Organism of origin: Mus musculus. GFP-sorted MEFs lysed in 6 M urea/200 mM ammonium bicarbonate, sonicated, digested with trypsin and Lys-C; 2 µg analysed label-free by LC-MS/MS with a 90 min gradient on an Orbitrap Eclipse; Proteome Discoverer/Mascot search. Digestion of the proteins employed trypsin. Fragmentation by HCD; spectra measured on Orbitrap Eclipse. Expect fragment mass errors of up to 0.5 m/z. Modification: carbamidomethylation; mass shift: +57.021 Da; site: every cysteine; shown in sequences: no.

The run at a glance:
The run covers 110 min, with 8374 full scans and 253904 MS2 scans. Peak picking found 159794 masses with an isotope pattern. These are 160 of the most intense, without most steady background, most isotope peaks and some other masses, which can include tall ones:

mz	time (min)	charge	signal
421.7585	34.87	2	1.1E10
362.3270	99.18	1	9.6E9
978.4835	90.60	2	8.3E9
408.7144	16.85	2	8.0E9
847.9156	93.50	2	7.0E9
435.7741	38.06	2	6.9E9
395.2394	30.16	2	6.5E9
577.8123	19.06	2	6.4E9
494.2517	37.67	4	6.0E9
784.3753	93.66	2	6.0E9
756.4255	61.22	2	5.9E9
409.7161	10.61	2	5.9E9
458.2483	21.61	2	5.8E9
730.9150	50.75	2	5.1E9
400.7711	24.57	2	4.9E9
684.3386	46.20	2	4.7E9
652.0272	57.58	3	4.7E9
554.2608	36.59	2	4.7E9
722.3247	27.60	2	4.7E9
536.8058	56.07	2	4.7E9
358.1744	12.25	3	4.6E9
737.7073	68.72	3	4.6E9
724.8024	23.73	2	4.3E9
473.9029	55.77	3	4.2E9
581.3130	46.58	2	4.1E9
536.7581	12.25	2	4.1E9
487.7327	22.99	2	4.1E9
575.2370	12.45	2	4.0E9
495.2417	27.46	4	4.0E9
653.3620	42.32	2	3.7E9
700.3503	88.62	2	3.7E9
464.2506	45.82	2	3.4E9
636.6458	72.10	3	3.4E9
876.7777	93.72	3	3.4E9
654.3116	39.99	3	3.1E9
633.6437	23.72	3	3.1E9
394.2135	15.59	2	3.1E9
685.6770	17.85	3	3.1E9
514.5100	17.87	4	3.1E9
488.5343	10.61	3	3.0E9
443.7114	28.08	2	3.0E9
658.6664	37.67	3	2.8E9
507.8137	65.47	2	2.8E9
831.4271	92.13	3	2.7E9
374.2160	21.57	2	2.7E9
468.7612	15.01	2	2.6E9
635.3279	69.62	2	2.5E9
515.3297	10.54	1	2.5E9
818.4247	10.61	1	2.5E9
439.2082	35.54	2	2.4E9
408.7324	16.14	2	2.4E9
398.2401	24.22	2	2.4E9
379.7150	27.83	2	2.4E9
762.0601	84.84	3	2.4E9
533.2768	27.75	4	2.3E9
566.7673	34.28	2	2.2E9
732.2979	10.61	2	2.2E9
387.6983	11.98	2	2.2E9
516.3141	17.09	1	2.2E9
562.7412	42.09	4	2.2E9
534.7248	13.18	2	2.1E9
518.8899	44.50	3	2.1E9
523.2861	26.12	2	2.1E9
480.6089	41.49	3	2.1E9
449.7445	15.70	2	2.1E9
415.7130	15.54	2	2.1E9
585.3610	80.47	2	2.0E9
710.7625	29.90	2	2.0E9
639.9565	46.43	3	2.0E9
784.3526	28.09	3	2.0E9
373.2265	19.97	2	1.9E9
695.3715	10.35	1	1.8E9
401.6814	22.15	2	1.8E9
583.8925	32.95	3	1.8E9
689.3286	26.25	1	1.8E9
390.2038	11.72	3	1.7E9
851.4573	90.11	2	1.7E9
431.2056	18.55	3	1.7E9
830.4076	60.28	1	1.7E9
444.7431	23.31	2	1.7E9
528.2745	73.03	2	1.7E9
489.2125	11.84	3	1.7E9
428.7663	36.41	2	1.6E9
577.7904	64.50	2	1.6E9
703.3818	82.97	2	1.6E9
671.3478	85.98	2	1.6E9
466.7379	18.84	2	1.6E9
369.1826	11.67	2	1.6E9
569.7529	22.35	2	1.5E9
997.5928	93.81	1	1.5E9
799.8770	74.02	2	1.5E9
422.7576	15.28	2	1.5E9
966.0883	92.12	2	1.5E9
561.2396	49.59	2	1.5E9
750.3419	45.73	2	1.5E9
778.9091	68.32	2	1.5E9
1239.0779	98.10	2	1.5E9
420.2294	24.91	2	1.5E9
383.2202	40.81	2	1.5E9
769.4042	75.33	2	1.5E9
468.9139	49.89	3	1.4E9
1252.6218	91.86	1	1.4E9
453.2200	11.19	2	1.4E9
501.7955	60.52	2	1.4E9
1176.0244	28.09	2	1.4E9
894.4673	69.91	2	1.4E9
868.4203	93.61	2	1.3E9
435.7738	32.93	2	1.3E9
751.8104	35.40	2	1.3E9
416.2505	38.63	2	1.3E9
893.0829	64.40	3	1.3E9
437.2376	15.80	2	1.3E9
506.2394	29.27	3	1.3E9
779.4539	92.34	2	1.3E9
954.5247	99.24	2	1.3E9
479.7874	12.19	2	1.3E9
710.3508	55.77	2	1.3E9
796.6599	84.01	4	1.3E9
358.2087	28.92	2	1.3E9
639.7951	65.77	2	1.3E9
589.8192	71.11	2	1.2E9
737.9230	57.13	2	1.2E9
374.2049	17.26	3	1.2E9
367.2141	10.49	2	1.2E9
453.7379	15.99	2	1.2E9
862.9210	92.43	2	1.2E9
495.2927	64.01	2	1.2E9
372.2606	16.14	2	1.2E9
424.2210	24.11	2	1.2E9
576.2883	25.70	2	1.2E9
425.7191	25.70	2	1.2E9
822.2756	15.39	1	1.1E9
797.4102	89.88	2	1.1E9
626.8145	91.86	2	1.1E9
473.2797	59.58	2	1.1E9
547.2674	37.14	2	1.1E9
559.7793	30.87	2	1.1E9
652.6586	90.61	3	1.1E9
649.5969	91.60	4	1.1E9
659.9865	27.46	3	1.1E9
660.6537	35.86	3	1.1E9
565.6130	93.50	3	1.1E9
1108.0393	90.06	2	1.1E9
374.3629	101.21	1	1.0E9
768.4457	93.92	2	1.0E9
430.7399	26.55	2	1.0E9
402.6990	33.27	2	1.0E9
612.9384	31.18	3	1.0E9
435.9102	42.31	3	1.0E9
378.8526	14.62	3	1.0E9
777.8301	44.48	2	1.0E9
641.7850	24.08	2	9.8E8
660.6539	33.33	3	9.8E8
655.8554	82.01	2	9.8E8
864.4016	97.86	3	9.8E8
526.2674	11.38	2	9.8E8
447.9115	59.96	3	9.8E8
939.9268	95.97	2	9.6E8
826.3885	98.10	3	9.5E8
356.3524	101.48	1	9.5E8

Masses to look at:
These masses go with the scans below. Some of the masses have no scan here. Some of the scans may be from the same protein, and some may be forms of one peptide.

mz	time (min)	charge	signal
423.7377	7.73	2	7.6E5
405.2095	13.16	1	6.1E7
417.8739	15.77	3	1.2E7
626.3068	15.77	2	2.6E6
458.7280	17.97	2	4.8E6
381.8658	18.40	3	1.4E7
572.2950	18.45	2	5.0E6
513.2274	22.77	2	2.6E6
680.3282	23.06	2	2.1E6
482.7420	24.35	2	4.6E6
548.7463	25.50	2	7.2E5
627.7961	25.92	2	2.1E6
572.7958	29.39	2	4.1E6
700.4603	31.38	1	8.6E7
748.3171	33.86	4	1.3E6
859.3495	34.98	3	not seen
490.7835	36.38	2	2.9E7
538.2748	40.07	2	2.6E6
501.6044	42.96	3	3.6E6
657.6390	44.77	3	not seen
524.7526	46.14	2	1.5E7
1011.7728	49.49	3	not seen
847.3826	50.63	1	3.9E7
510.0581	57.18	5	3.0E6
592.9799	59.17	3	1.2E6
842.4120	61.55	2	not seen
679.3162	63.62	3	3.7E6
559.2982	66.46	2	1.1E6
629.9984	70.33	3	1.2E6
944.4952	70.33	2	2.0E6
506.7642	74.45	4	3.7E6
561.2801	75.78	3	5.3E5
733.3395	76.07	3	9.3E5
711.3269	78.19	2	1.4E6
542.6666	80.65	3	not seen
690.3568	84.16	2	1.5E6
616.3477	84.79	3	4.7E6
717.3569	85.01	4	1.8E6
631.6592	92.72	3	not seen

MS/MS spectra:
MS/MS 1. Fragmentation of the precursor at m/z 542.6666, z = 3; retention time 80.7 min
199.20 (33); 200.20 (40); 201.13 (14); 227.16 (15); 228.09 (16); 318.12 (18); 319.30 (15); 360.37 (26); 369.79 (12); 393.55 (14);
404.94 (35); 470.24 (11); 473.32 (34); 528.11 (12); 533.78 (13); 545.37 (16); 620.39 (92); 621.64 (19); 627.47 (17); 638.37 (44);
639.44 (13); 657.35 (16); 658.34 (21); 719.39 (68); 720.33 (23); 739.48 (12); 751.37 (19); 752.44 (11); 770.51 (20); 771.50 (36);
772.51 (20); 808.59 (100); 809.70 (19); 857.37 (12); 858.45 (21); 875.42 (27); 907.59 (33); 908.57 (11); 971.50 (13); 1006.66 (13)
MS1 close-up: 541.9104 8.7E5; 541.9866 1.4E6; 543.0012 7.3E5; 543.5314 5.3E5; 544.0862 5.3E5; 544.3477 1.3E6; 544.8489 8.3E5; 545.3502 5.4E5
Ion assignments:
360.37  y3 or y6++
404.94  b8++
470.24  b4
473.32  y4
620.39  y5
638.37  b6
639.44  b6 iso1
719.39  y6
720.33  y6 iso1
751.37  b7
752.44  b7 iso1
808.59  b8
809.70  b8 iso1
858.45  y8-NH3
875.42  y8
907.59  b9
908.57  b9 iso1
1006.66  b10
ID: RLLSPALGVVFLNAR (confidence 99%)

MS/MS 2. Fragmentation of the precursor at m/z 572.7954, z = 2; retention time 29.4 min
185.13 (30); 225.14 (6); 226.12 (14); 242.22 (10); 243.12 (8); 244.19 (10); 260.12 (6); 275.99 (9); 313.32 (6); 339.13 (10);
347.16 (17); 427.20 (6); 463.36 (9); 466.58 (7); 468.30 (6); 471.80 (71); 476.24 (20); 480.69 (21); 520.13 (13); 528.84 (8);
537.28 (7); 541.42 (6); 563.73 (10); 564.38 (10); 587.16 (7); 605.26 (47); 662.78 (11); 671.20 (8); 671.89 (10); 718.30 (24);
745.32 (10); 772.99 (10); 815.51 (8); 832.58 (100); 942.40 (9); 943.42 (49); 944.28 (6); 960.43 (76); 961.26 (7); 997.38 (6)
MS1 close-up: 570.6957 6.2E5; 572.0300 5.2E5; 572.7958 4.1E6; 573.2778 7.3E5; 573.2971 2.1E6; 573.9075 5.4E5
Ion assignments:
185.13  b2
275.99  y2
313.32  b3
347.16  y3
427.20  b4
471.80  y8-H2O++
476.24  y4
480.69  y8++
537.28  y9++
563.73  precursor-H2O++
587.16  y5-H2O
605.26  y5
718.30  y6
832.58  y7
942.40  y8-H2O
943.42  y8-NH3
944.28  y8-NH3 iso1
960.43  y8
961.26  y8 iso1
ID: ALQNLEEAEK (confidence 99%)

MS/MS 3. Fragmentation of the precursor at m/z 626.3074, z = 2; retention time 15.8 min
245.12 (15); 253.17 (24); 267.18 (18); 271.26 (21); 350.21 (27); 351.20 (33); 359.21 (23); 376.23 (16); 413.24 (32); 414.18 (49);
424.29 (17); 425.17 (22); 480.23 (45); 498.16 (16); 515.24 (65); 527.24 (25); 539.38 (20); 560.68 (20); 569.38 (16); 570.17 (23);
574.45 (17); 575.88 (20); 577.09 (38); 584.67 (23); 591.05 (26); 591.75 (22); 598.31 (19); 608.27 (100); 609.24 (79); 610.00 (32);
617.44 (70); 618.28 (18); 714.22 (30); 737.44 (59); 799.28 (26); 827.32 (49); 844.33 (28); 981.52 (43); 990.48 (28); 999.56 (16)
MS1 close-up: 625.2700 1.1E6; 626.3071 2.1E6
Ion assignments:
245.12  y2-NH3
253.17  b3-H2O
271.26  b3
414.18  b8++
425.17  y3
498.16  b5-NH3
515.24  b5
539.38  b10++
569.38  y9++
617.44  precursor-H2O++
714.22  b7
737.44  y6
827.32  b8
981.52  y8
990.48  b9
ID: GGREDQALYSR (confidence 99%)

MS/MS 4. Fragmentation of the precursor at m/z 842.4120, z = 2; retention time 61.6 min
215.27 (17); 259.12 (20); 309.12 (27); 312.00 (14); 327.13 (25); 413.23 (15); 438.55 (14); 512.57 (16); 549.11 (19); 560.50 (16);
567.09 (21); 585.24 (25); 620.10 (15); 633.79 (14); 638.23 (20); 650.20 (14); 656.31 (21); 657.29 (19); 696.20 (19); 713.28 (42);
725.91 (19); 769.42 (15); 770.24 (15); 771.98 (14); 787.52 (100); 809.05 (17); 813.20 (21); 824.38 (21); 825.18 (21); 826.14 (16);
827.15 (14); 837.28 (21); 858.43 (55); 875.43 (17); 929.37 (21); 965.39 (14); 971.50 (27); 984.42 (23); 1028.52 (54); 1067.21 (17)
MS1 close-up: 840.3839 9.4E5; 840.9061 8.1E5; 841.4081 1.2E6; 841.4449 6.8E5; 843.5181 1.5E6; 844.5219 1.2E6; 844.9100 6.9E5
Ion assignments:
309.12  b3-H2O
327.13  b3
567.09  b5-H2O
585.24  b5
638.23  b6-H2O
656.31  b6
696.20  b7-NH3
713.28  b7
769.42  y7-H2O
787.52  y7
858.43  y8
971.50  y9
1028.52  y10
ID: (-17.03)-QNTEEAGLAPLQNSTK (confidence 90%)

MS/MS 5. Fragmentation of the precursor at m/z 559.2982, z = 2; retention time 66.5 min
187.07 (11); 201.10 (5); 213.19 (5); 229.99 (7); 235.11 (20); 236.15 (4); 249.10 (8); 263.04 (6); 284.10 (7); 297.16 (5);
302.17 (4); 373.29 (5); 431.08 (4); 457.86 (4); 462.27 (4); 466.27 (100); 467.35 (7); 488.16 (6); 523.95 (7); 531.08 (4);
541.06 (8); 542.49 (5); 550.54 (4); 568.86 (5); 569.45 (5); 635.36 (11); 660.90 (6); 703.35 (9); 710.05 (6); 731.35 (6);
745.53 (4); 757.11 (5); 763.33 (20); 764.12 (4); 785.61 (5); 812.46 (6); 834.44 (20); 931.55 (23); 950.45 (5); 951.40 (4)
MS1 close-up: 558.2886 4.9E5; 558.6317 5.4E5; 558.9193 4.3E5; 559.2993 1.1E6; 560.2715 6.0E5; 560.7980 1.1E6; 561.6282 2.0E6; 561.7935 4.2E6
Ion assignments:
187.07  b2
284.10  b3
373.29  y3
466.27  y8++
488.16  y4
523.95  y9++
635.36  y5
763.33  y6
834.44  y7
931.55  y8
ID: ADPAQFDLLK (confidence 99%)

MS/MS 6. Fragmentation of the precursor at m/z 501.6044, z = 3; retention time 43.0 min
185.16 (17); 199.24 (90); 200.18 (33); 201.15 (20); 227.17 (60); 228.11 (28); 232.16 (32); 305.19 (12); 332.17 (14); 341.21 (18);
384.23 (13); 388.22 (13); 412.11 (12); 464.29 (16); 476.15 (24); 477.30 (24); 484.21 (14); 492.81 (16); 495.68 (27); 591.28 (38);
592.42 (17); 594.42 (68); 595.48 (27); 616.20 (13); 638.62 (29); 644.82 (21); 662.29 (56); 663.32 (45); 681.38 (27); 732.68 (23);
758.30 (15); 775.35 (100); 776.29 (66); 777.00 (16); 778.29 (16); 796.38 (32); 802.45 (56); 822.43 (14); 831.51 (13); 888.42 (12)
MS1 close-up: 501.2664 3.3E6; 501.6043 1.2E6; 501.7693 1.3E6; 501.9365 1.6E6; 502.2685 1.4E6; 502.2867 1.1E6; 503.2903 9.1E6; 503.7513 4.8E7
Ion assignments:
305.19  y3
332.17  y7-H2O++
341.21  y7++
384.23  b3
412.11  b7++
464.29  b4-NH3
484.21  b9++
495.68  precursor-H2O+++
594.42  b5 or y6
638.62  y12++
681.38  y7
796.38  y8
822.43  b7
ID: NLRPLLDSGTMGTK (confidence 99%)

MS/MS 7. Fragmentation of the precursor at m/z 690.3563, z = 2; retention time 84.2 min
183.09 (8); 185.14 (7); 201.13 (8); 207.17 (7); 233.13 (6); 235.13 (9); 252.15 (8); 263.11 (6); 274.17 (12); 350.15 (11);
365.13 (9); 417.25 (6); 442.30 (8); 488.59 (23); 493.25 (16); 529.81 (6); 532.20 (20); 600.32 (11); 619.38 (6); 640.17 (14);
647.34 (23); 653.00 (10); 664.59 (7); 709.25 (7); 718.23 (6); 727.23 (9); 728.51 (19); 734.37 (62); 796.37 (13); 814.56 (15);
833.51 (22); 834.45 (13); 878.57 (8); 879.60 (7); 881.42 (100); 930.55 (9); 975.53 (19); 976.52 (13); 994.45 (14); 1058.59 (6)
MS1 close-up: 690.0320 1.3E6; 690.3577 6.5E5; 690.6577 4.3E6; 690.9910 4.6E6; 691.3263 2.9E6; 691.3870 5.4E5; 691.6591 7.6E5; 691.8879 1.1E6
Ion assignments:
274.17  y2
365.13  y7++
442.30  b4
600.32  y5
709.25  b7
728.51  y7
ID: (-17.03)-QSWGPLGAPTQVR (confidence 90%)

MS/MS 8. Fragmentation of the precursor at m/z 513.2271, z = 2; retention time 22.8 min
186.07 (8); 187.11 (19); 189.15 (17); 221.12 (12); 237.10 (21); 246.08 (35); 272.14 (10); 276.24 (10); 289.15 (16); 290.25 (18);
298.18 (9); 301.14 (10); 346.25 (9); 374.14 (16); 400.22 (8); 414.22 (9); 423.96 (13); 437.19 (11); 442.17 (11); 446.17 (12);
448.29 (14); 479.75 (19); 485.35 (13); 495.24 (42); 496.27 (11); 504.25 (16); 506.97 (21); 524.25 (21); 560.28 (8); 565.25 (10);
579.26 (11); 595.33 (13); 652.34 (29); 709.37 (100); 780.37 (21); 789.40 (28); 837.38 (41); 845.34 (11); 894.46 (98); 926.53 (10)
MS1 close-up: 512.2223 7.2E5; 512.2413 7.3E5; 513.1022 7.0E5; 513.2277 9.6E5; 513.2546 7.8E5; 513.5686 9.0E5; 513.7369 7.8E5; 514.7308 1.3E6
Ion assignments:
189.15  b2
246.08  b3
272.14  y2-H2O
289.15  a4
290.25  y2
298.18  y5++
374.14  b5
437.19  y3
504.25  precursor-H2O++
524.25  y4
595.33  y5
652.34  y6
709.37  y7
780.37  y8
837.38  y9
894.46  y10
ID: MGGAGGASFDR (confidence 99%)

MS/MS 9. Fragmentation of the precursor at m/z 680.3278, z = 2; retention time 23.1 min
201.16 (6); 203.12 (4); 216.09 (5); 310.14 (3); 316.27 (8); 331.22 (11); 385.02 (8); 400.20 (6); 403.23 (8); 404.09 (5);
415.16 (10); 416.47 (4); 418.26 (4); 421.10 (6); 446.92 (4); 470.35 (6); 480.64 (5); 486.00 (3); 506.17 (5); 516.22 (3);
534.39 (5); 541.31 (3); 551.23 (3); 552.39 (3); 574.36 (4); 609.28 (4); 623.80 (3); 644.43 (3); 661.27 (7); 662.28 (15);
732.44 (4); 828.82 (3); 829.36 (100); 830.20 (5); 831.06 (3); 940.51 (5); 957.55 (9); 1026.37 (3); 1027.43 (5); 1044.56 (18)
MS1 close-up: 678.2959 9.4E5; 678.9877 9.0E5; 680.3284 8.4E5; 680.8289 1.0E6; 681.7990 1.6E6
Ion assignments:
203.12  b2
316.27  b3
331.22  y3
403.23  b4
415.16  y8++
574.36  y5
644.43  y6-NH3
732.44  y7
829.36  y8
830.20  y8 iso1
940.51  y9-NH3
957.55  y9
1027.43  y10-NH3
1044.56  y10
ID: SDISQPASQDGVR (confidence 99%)

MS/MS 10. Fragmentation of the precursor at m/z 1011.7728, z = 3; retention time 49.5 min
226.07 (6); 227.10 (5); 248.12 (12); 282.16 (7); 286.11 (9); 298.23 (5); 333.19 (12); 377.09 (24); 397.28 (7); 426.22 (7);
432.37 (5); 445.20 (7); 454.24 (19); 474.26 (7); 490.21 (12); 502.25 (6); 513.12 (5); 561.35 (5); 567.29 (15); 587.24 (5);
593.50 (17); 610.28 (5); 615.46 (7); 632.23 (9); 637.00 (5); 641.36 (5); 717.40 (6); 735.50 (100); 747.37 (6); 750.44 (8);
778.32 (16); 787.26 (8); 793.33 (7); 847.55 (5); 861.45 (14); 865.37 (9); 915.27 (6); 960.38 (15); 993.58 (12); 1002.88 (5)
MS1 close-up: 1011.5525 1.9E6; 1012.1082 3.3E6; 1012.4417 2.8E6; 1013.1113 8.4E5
Ion assignments:
248.12  b2
333.19  y3
377.09  b3
432.37  y4
490.21  b4
561.35  y5
587.24  b5
593.50  y11++
632.23  y6
637.00  y12++
747.37  y7
787.26  b7
793.33  y15++
861.45  y8
915.27  b8
960.38  y9
ID: SCELPAEQSQCTGPESSPQVNDAEVGEK (confidence 99%)

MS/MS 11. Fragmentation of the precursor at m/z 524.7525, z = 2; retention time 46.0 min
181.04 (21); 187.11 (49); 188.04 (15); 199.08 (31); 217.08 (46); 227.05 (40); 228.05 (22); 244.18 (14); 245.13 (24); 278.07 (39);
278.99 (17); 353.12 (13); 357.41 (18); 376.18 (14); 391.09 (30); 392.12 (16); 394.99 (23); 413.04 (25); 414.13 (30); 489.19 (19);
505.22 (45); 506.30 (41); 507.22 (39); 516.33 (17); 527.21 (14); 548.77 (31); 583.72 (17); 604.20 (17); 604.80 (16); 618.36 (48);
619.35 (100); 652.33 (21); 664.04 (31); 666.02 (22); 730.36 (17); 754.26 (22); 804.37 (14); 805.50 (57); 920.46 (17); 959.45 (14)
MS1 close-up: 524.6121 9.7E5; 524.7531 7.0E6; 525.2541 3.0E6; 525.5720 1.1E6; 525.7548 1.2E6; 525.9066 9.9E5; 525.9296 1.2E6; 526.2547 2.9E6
Ion assignments: nothing assigned
ID: unknown

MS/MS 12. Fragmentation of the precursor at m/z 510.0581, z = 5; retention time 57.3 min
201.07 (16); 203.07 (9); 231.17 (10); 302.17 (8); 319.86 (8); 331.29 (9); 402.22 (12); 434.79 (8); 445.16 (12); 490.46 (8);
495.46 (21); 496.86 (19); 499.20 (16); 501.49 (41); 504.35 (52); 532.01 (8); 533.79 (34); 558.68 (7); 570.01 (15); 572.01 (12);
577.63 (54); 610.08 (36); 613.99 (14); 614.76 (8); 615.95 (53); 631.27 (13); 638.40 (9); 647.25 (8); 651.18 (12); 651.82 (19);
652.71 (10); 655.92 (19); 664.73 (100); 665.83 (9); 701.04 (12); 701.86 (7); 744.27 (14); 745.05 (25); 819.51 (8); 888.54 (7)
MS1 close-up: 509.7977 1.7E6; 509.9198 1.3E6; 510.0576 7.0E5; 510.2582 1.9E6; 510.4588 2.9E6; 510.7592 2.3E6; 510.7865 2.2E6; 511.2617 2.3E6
Ion assignments:
203.07  a2
231.17  b2
302.17  a3
319.86  y6++
402.22  y4
445.16  b4
496.86  y13+++
501.49  y9++ or y5
558.68  y15+++
570.01  y10++
577.63  y16+++
615.95  y17+++
631.27  b6
638.40  y6
701.04  y12++
744.27  y13++
888.54  y8
ID: MVVN(+0.98)EGADGGQSVYHIHLHVLGGR (confidence 95%)

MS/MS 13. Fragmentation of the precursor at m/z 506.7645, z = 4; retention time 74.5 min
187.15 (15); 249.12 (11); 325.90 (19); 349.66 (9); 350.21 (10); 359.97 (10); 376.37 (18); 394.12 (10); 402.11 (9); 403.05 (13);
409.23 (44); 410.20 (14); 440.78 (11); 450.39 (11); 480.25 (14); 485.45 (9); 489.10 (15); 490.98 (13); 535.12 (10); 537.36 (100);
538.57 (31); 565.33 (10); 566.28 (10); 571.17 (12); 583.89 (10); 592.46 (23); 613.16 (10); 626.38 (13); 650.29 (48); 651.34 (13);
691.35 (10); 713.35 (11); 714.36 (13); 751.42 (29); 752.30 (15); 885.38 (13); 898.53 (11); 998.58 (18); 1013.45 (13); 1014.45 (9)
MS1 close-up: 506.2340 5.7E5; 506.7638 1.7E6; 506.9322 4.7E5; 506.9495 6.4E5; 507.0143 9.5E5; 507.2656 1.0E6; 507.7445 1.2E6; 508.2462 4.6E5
Ion assignments:
325.90  y6++
376.37  y7++
409.23  y3
410.20  y3 iso1
480.25  y4
537.36  y5
592.46  y11++
613.16  b6
650.29  y6
651.34  y6 iso1
751.42  y7
752.30  y7 iso1
898.53  y8
1013.45  b10
1014.45  b10 iso1
ID: GAYIHALDN(+0.98)GLFTLGAPHR (confidence 90%)

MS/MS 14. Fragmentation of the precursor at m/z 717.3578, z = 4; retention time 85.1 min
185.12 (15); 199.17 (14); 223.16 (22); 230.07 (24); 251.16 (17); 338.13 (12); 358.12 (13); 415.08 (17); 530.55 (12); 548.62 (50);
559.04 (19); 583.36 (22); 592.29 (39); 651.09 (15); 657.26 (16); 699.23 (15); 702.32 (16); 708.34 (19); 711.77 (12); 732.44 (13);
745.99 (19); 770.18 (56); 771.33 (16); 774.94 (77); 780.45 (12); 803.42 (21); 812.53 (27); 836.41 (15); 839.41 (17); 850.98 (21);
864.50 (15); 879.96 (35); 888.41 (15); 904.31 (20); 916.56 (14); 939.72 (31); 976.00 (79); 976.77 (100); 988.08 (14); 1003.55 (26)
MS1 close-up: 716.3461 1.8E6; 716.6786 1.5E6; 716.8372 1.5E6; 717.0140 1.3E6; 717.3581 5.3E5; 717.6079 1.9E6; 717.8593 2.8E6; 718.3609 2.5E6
Ion assignments:
223.16  y4++
230.07  b2
415.08  b4-NH3
559.04  y10++
583.36  y5-H2O
592.29  y16+++
702.32  y19+++
732.44  y6
745.99  y20+++
770.18  y14++
774.94  y21+++
803.42  y7
812.53  y22+++
850.98  y23+++
879.96  y24+++
888.41  y16++
916.56  y8
976.00  b18++
988.08  y18++
1003.55  y9
ID: DNSDLSMESIHVPEPVISIAMRPSNK (confidence 99%)

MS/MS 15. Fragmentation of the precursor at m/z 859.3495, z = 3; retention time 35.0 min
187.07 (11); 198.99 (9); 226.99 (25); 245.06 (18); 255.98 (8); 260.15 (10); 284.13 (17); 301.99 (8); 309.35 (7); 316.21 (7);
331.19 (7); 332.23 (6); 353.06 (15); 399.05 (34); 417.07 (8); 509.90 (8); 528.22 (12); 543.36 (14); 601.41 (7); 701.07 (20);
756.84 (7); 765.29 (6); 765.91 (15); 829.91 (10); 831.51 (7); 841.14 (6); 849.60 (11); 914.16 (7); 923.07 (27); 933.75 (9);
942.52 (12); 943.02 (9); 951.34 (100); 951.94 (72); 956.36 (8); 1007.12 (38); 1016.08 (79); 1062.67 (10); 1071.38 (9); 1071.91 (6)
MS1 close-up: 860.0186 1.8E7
Ion assignments:
226.99  b2-H2O
245.06  b2
260.15  y2
284.13  b3-H2O
301.99  b3
399.05  b4-H2O
417.07  b4
528.22  b5-H2O
543.36  y5
701.07  y12++
765.29  y13++
829.91  y14++
849.60  y15-H2O++
923.07  y16++
942.52  y17-H2O++
951.34  y17++
956.36  y8
1007.12  y18-H2O++
1016.08  y18++
ID: EDGDEEGEGEEAEDEEQRGPELK (confidence 99%)

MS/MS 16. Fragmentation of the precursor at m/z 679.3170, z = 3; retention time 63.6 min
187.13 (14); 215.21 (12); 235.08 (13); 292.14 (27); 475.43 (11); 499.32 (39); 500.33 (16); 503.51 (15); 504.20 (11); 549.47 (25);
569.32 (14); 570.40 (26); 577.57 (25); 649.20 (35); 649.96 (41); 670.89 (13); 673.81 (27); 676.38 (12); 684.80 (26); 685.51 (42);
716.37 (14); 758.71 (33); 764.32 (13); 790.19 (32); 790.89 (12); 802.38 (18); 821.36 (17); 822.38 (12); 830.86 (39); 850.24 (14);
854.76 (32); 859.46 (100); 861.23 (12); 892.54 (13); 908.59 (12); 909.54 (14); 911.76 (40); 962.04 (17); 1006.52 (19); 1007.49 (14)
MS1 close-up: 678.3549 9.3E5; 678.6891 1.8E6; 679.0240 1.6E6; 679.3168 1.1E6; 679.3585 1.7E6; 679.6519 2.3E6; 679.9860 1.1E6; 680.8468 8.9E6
Ion assignments:
292.14  a3
475.43  y11++
499.32  y5
500.33  y5 iso1
504.20  b6-NH3 or y12++
570.40  y6
577.57  y13++
649.20  y15++
684.80  y16++
758.71  y17++
764.32  y8
802.38  y18++
821.36  y9
830.86  y19++
892.54  y10
1006.52  y12
1007.49  y12 iso1
ID: GN(+0.98)FGGSFAGSFGGAGGHAPGVAR (confidence 45%); else another sequence or form (confidence 55%)

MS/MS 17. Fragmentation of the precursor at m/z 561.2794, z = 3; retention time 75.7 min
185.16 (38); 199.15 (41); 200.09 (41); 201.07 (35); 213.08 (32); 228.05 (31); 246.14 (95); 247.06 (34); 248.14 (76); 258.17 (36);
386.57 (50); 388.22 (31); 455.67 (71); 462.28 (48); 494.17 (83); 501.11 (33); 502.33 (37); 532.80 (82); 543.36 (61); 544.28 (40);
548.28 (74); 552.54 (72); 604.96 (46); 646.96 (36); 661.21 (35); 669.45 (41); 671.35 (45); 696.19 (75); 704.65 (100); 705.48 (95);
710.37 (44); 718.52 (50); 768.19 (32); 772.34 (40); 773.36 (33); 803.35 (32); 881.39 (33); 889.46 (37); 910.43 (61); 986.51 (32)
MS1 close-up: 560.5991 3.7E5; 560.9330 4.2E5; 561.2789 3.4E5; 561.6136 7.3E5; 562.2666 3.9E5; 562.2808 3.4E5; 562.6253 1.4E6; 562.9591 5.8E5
Ion assignments:
388.22  y3
462.28  b3
494.17  y9++
696.19  b5
704.65  b12++
768.19  y13++ or b13++
889.46  y8
986.51  y9
ID: FWQAYPSAEDVLQK (confidence 90%)

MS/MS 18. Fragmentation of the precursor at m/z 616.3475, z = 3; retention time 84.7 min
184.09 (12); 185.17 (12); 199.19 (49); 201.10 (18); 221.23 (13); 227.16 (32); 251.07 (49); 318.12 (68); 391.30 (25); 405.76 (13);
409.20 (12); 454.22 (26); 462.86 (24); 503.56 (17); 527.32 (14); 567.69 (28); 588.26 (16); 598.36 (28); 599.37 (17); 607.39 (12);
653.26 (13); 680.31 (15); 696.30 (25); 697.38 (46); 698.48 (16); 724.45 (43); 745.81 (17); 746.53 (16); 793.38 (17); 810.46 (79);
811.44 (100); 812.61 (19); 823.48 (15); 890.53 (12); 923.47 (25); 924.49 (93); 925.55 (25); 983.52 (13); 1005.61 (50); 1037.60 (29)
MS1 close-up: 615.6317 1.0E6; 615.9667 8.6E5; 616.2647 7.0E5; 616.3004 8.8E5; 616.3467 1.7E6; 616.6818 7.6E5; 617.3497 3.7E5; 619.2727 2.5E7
Ion assignments:
199.19  y3++
201.10  a2
405.76  b7++
454.22  y4 or b4
462.86  y8++
680.31  b6-NH3
696.30  y6
745.81  y13++
793.38  b7-NH3 or y7-H2O
810.46  b7
811.44  y7
812.61  y7 iso1
923.47  b8
924.49  y8
925.55  y8 iso1
1037.60  y9
ID: DLKPENILLDEIGHIK (confidence 99%)

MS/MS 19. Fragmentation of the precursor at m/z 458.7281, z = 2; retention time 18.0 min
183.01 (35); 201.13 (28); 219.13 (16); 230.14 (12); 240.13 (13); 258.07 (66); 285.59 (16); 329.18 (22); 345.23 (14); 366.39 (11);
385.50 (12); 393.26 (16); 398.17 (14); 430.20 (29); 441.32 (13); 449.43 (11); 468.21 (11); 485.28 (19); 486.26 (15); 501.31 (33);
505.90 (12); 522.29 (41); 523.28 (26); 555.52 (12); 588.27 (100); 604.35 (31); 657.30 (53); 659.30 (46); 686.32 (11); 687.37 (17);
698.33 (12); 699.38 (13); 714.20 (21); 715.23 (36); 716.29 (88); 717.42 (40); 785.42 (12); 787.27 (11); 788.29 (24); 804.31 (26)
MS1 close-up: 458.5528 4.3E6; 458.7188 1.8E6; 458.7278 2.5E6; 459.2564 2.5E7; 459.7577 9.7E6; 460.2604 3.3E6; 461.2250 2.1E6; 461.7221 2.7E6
Ion assignments:
183.01  b2-H2O
201.13  b2
230.14  a3
240.13  b3-H2O
258.07  b3
329.18  y3 or b4
398.17  b5-H2O
430.20  y4
501.31  y5
588.27  y6
659.30  y7
698.33  y8-H2O
716.29  y8
717.42  y8 iso1
787.27  y9
ID: (+42.01)-SAGASATGPR (confidence 99%)

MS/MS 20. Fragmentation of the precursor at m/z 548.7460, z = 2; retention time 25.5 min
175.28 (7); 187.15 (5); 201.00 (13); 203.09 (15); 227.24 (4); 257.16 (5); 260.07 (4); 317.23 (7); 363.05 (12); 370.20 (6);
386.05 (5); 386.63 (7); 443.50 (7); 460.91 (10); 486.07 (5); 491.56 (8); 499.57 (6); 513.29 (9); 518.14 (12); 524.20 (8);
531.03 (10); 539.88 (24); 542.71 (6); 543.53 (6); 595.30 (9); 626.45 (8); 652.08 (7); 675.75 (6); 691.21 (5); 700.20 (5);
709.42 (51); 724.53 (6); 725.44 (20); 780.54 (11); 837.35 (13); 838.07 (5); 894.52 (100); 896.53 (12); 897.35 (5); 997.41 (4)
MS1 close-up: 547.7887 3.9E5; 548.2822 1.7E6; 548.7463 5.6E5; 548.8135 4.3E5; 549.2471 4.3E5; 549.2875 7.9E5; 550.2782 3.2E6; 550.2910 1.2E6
Against scan 8, the neutral mass is about 71.04 Da heavier. Recurring here: scan 8's y4, y5, y7, y8, y9 and y10. Moved by the same mass: scan 8's b2 to 260.07 (b3 here), b3 to 317.23 (b4 here).
Ion assignments:
203.09  b2
260.07  b3
317.23  b4
370.20  b5-H2O
513.29  y11++
524.20  y4
539.88  precursor-H2O++
595.30  y5
709.42  y7
780.54  y8
837.35  y9
894.52  y10
ID: AMGGAGGASFDR (confidence 99%)

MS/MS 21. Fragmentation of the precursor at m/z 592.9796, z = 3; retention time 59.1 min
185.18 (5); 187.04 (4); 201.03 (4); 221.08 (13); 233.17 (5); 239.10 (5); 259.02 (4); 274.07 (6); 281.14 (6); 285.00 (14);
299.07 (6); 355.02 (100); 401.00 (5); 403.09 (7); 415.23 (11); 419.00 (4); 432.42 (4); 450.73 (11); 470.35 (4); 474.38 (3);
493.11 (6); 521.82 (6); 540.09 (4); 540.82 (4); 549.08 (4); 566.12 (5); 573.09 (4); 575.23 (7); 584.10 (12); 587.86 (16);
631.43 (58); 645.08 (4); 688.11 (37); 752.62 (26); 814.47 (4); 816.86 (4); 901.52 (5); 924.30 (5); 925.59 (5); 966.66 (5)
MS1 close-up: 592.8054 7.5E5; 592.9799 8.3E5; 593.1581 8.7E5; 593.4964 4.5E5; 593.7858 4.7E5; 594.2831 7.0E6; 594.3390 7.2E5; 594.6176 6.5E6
Ion assignments:
401.00  b4
403.09  y3
575.23  b6
587.86  b11++
631.43  b12++
645.08  y11++
688.11  b7 or b13++
ID: SSLISSLEEEVSILN(+0.98)R (confidence 70%); else another sequence or form (confidence 30%)

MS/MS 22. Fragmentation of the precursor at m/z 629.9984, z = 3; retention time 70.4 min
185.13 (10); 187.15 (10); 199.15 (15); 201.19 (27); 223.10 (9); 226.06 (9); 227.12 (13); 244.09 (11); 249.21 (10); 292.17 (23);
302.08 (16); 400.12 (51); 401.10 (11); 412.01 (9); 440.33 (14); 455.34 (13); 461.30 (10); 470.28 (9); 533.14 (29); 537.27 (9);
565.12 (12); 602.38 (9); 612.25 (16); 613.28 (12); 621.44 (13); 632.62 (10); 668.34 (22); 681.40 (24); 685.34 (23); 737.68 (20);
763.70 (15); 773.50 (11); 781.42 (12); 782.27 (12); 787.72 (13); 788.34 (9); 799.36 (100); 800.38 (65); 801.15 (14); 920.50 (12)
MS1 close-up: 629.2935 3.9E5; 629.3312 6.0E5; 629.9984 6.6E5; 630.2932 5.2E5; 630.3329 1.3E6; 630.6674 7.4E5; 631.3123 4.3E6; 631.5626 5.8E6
Ion assignments:
201.19  b2
244.09  a3
400.12  b8++ or y7++
461.30  y4
602.38  y10++
668.34  b7-NH3
685.34  b7
781.42  y7-H2O or b8-NH3
799.36  y7
800.38  y7 iso1
ID: SLAEGNLLYQPQLDAQK (confidence 90%)

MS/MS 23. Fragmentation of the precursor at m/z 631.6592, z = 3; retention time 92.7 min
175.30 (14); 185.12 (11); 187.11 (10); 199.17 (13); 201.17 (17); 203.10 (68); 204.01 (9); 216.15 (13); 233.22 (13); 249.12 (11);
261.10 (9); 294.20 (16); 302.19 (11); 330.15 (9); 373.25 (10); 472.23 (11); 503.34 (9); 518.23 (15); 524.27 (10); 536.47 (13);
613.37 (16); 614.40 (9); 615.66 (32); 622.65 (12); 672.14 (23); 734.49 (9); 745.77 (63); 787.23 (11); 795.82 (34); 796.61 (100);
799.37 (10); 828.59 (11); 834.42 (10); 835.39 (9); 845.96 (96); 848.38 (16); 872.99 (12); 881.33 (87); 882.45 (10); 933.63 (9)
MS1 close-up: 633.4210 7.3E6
Ion assignments:
185.12  y2-H2O
201.17  b2
203.10  y2
302.19  y3 or b3
373.25  y4
615.66  b14++
796.61  b18++
834.42  y9
845.96  b19++
ID: LSTTGSSDGGVPVAPPPAVPS (confidence 40%); else another sequence or form (confidence 60%)

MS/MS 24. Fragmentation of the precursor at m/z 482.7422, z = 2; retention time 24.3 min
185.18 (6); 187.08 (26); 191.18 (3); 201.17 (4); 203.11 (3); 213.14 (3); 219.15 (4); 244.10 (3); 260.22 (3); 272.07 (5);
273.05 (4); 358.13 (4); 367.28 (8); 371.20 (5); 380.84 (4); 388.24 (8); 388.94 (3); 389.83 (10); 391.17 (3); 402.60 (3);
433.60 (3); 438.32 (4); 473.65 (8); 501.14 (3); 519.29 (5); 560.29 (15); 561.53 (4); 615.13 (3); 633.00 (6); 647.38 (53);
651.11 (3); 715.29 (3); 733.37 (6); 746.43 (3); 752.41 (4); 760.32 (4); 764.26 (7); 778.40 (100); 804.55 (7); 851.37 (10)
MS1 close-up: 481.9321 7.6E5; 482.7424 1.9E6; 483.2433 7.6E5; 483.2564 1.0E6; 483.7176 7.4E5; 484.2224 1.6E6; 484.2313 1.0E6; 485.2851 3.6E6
Ion assignments:
187.08  b2
260.22  y2
371.20  y3-NH3
388.24  y3
389.83  y7++
473.65  precursor-H2O++
560.29  y5
647.38  y6
760.32  y7-H2O
778.40  y7
ID: SVMSGDQLK (confidence 99%)

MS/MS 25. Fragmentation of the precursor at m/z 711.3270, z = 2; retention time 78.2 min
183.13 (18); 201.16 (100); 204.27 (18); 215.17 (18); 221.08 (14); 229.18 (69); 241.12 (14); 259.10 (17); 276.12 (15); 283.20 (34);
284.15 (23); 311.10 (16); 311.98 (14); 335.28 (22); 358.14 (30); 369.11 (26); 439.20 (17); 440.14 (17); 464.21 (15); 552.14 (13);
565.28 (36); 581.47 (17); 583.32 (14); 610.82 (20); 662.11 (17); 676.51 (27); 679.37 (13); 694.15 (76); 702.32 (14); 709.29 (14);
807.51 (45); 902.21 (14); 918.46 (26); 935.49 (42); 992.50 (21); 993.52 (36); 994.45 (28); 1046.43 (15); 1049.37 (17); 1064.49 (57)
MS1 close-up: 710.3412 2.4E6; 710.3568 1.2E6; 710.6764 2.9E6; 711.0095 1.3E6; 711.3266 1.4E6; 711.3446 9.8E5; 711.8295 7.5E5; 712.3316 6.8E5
Ion assignments:
201.16  a2
204.27  y2
229.18  b2
335.28  y3
358.14  b3
464.21  y4
565.28  y5
694.15  y6
702.32  precursor-H2O++
807.51  y7
918.46  y8-NH3
935.49  y8
1046.43  y9-H2O
1064.49  y9
ID: DLEEQIETEMGK (confidence 99%)

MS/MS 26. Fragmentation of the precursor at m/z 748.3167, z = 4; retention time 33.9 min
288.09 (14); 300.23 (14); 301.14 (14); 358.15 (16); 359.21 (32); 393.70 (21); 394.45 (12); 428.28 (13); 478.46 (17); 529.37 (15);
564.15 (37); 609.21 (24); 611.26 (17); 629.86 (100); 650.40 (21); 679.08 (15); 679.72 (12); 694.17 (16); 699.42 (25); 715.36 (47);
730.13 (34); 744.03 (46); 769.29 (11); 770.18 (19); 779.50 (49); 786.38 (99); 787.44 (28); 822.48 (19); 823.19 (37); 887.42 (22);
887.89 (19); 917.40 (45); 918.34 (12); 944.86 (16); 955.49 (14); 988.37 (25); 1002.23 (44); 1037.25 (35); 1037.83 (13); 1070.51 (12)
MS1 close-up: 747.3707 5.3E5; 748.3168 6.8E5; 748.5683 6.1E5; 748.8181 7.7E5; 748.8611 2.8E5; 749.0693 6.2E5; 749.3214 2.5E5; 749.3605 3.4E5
Ion assignments:
358.15  b7++
359.21  y3
393.70  b8++
478.46  y9++
529.37  b5
564.15  y11++
609.21  b12++
611.26  y5
629.86  y12++
715.36  b7
769.29  y7
779.50  y15++
786.38  b8
787.44  b8 iso1
823.19  y16++
887.42  y17++
917.40  b9
918.34  b9 iso1
944.86  y18++
955.49  y9
988.37  b10
1002.23  y19++
1037.25  y20++
1070.51  y10
ID: RTSPSEGAMANDESAEVMGDGESAHDSPR (confidence 99%)

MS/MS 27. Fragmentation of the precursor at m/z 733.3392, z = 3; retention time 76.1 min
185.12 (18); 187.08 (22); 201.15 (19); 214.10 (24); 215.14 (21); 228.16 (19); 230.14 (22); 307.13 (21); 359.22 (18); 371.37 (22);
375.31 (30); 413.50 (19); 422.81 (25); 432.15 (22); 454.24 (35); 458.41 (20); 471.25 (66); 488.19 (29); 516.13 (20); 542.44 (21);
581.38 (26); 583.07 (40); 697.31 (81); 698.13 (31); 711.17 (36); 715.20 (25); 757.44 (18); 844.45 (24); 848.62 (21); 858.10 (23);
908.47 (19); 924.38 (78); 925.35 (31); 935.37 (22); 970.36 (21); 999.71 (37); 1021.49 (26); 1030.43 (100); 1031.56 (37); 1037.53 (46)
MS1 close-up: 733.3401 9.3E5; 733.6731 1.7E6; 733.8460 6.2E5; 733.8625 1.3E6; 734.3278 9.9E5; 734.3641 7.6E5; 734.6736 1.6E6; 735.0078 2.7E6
Ion assignments:
307.13  y2
422.81  b7++
454.24  y3
458.41  b8++
471.25  b4
516.13  b9++
581.38  b10++
583.07  y4
697.31  b6
698.13  b6 iso1
711.17  y5
844.45  b7
924.38  y7
925.35  y7 iso1
1021.49  y17++
1030.43  b9
1031.56  b9 iso1
1037.53  y8
ID: RQADPEFADMINVQEFCK (confidence 99%)

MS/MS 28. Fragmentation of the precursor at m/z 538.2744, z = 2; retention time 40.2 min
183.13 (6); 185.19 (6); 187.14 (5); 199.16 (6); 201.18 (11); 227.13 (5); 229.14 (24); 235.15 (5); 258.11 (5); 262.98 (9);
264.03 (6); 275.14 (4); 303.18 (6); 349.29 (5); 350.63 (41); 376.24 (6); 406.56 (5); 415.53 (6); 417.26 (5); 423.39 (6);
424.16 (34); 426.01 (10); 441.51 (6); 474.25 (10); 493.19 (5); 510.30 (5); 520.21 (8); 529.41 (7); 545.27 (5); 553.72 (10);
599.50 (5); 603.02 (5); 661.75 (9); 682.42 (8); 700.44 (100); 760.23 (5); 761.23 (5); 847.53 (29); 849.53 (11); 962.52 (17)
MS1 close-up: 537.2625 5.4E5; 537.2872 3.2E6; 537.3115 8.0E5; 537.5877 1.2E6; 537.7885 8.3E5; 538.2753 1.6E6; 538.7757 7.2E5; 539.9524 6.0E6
Ion assignments:
201.18  a2
229.14  b2
258.11  y2-NH3
275.14  y2
350.63  y6++
376.24  b3
424.16  y7++
474.25  y4
529.41  precursor-H2O++
682.42  y6-H2O
700.44  y6
847.53  y7
962.52  y8
ID: LDFPEAQQK (confidence 95%)

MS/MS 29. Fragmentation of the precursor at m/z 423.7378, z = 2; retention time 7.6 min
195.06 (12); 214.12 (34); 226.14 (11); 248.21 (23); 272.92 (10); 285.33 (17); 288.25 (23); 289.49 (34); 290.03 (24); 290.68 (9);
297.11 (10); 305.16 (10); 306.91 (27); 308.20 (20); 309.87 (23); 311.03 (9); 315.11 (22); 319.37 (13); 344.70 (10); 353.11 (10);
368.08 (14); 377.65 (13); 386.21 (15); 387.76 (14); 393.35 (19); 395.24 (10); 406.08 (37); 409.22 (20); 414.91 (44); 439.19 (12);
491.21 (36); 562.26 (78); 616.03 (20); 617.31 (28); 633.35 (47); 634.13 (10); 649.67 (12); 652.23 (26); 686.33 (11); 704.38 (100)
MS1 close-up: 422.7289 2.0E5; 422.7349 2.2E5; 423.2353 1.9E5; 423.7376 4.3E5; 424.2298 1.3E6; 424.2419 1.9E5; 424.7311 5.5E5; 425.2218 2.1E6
Ion assignments:
214.12  b3
248.21  y2
285.33  b4
319.37  y3
414.91  precursor-H2O++
439.19  b6-H2O
491.21  y5
562.26  y6
633.35  y7
686.33  y8-H2O
704.38  y8
ID: AAAAATAATK (confidence 99%)

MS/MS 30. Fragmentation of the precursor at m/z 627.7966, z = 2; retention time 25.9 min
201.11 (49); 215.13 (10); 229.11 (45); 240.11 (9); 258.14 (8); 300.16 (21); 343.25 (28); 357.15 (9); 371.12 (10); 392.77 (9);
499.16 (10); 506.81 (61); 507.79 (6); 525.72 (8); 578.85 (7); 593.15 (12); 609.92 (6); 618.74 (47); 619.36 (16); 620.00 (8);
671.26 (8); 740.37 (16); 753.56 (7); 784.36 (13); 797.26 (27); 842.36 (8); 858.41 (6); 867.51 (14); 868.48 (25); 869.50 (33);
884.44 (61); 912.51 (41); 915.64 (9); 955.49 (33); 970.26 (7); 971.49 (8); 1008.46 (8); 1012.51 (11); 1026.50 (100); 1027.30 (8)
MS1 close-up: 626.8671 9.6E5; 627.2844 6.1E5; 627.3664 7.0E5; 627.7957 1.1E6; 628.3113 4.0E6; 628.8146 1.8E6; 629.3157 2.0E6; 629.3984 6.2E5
Ion assignments:
201.11  a2
229.11  b2
258.14  y2-H2O
300.16  b3
343.25  a4
371.12  b4
593.15  y5
618.74  precursor-H2O++
740.37  y6
797.26  y7
884.44  y8
955.49  y9
1008.46  y10-H2O
1026.50  y10
1027.30  y10 iso1
ID: VEAASGFTSEEK (confidence 99%)

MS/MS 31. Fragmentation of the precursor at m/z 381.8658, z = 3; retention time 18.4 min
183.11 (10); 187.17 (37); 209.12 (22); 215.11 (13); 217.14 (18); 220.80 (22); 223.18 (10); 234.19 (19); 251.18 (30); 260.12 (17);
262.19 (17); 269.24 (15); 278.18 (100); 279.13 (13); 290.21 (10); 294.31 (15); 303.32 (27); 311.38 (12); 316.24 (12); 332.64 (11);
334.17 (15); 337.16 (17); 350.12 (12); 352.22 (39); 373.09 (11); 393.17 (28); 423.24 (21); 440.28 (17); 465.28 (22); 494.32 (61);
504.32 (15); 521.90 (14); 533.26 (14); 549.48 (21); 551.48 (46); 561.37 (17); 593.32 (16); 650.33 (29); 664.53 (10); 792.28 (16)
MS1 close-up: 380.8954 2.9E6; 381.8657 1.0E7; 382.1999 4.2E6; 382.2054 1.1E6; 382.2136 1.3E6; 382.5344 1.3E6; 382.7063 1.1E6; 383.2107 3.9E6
Ion assignments:
187.17  a2
215.11  b2
260.12  y2-H2O
278.18  y2
334.17  b3-H2O
352.22  b3
393.17  y3
423.24  b4
465.28  y8++
494.32  y4
521.90  y9++
533.26  b5-H2O
551.48  b5
593.32  y5
650.33  b6
ID: TLHAQVTDMK (confidence 99%)

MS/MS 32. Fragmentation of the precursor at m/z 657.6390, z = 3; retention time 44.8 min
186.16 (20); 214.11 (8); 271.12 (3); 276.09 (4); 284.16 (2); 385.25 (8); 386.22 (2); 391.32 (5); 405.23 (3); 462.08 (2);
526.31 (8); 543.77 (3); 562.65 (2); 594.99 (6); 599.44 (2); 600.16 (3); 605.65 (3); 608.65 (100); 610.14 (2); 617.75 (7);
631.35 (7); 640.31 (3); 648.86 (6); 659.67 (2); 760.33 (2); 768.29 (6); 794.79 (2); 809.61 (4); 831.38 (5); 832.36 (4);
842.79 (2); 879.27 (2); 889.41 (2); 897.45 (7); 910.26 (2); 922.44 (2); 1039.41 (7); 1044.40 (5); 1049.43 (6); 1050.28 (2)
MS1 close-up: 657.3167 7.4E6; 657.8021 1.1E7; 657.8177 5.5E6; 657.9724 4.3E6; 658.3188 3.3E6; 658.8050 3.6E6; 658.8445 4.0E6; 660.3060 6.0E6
Ion assignments:
186.16  a2
214.11  b2
276.09  y2
405.23  y3
526.31  b5
631.35  y5
760.33  y6
889.41  y7
922.44  b8
1049.43  y8
1050.28  y8 iso1
ID: RGTPNPWLCEEPEETR (confidence 99%)

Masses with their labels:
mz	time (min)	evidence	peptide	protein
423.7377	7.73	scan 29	AAAAATAATK	Hacd2
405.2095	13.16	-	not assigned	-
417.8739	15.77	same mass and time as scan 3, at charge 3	GGREDQALYSR	Dnph1
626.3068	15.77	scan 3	GGREDQALYSR	Dnph1
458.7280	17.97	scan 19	(+42.01)-SAGASATGPR	Usp19
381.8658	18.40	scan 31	TLHAQVTDMK	Myh9
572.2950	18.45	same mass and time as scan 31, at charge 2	TLHAQVTDMK	Myh9
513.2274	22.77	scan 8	MGGAGGASFDR	Hnrnpm
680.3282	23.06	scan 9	SDISQPASQDGVR	Fnbp4
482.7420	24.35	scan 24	SVMSGDQLK	Gapvd1
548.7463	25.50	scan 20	AMGGAGGASFDR	Hnrnpm
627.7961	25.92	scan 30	VEAASGFTSEEK	Cyld
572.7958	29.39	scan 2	ALQNLEEAEK	Tpm4
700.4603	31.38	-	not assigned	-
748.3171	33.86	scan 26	RTSPSEGAMANDESAEVMGDGESAHDSPR	Gapvd1
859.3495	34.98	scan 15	EDGDEEGEGEEAEDEEQRGPELK	Supt6h
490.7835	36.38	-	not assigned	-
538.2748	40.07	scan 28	LDFPEAQQK	Znf638
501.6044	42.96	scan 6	NLRPLLDSGTMGTK	Uba6
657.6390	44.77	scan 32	RGTPNPWLCEEPEETR	Stx8
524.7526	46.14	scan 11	not assigned	-
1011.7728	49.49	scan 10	SCELPAEQSQCTGPESSPQVNDAEVGEK	Chm
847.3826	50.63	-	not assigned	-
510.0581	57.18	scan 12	MVVN(+0.98)EGADGGQSVYHIHLHVLGGR	Hint1
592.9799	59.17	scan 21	SSLISSLEEEVSILN(+0.98)R (uncertain)	Numa1, if the peptide is right
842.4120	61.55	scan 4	(-17.03)-QNTEEAGLAPLQNSTK	Cdc16
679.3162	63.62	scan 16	GN(+0.98)FGGSFAGSFGGAGGHAPGVAR (only a guess)	Hnrnpm, if the peptide is right
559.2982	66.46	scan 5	ADPAQFDLLK	Rps6ka6
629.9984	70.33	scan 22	SLAEGNLLYQPQLDAQK	Vps37b
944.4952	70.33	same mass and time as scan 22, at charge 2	SLAEGNLLYQPQLDAQK	Vps37b
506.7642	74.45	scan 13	GAYIHALDN(+0.98)GLFTLGAPHR	Frg1
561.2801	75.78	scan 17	FWQAYPSAEDVLQK	Uba6
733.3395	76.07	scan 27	RQADPEFADMINVQEFCK	Kif23
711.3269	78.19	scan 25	DLEEQIETEMGK	Ccdc22
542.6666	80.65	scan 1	RLLSPALGVVFLNAR	Map1s
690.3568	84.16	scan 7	(-17.03)-QSWGPLGAPTQVR	Ccdc22
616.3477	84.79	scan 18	DLKPENILLDEIGHIK	Rps6ka6
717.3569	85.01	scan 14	DNSDLSMESIHVPEPVISIAMRPSNK	Gfm1
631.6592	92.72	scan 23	LSTTGSSDGGVPVAPPPAVPS (only a guess)	Tsc22d1, if the peptide is right

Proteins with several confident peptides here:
- Scans 5 and 18: 2 peptides of Ribosomal protein S6 kinase alpha-6 (Rps6ka6, Q7TPS0). These scans cover residues 88-97 and 218-233 of its 764 residues.
- Scans 6 and 17: 2 peptides of Ubiquitin-like modifier-activating enzyme 6 (Uba6, Q8C7R4). These scans cover residues 584-597 and 659-672 of its 1053 residues.
- Scans 7 and 25: 2 peptides of Coiled-coil domain-containing protein 22 (Ccdc22, Q9JIG7). These scans cover residues 258-270 and 586-597 of its 627 residues.
- Scans 8 and 20: 2 peptides of Heterogeneous nuclear ribonucleoprotein M (Hnrnpm, Q9D0E1). These scans cover residues 609-620 of its 729 residues. Scan 16 may belong here too.
- Scans 24 and 26: 2 peptides of GTPase-activating protein and VPS9 domain-containing protein 1 (Gapvd1, Q6PAR5). These scans cover residues 423-431 and 1040-1068 of its 1458 residues.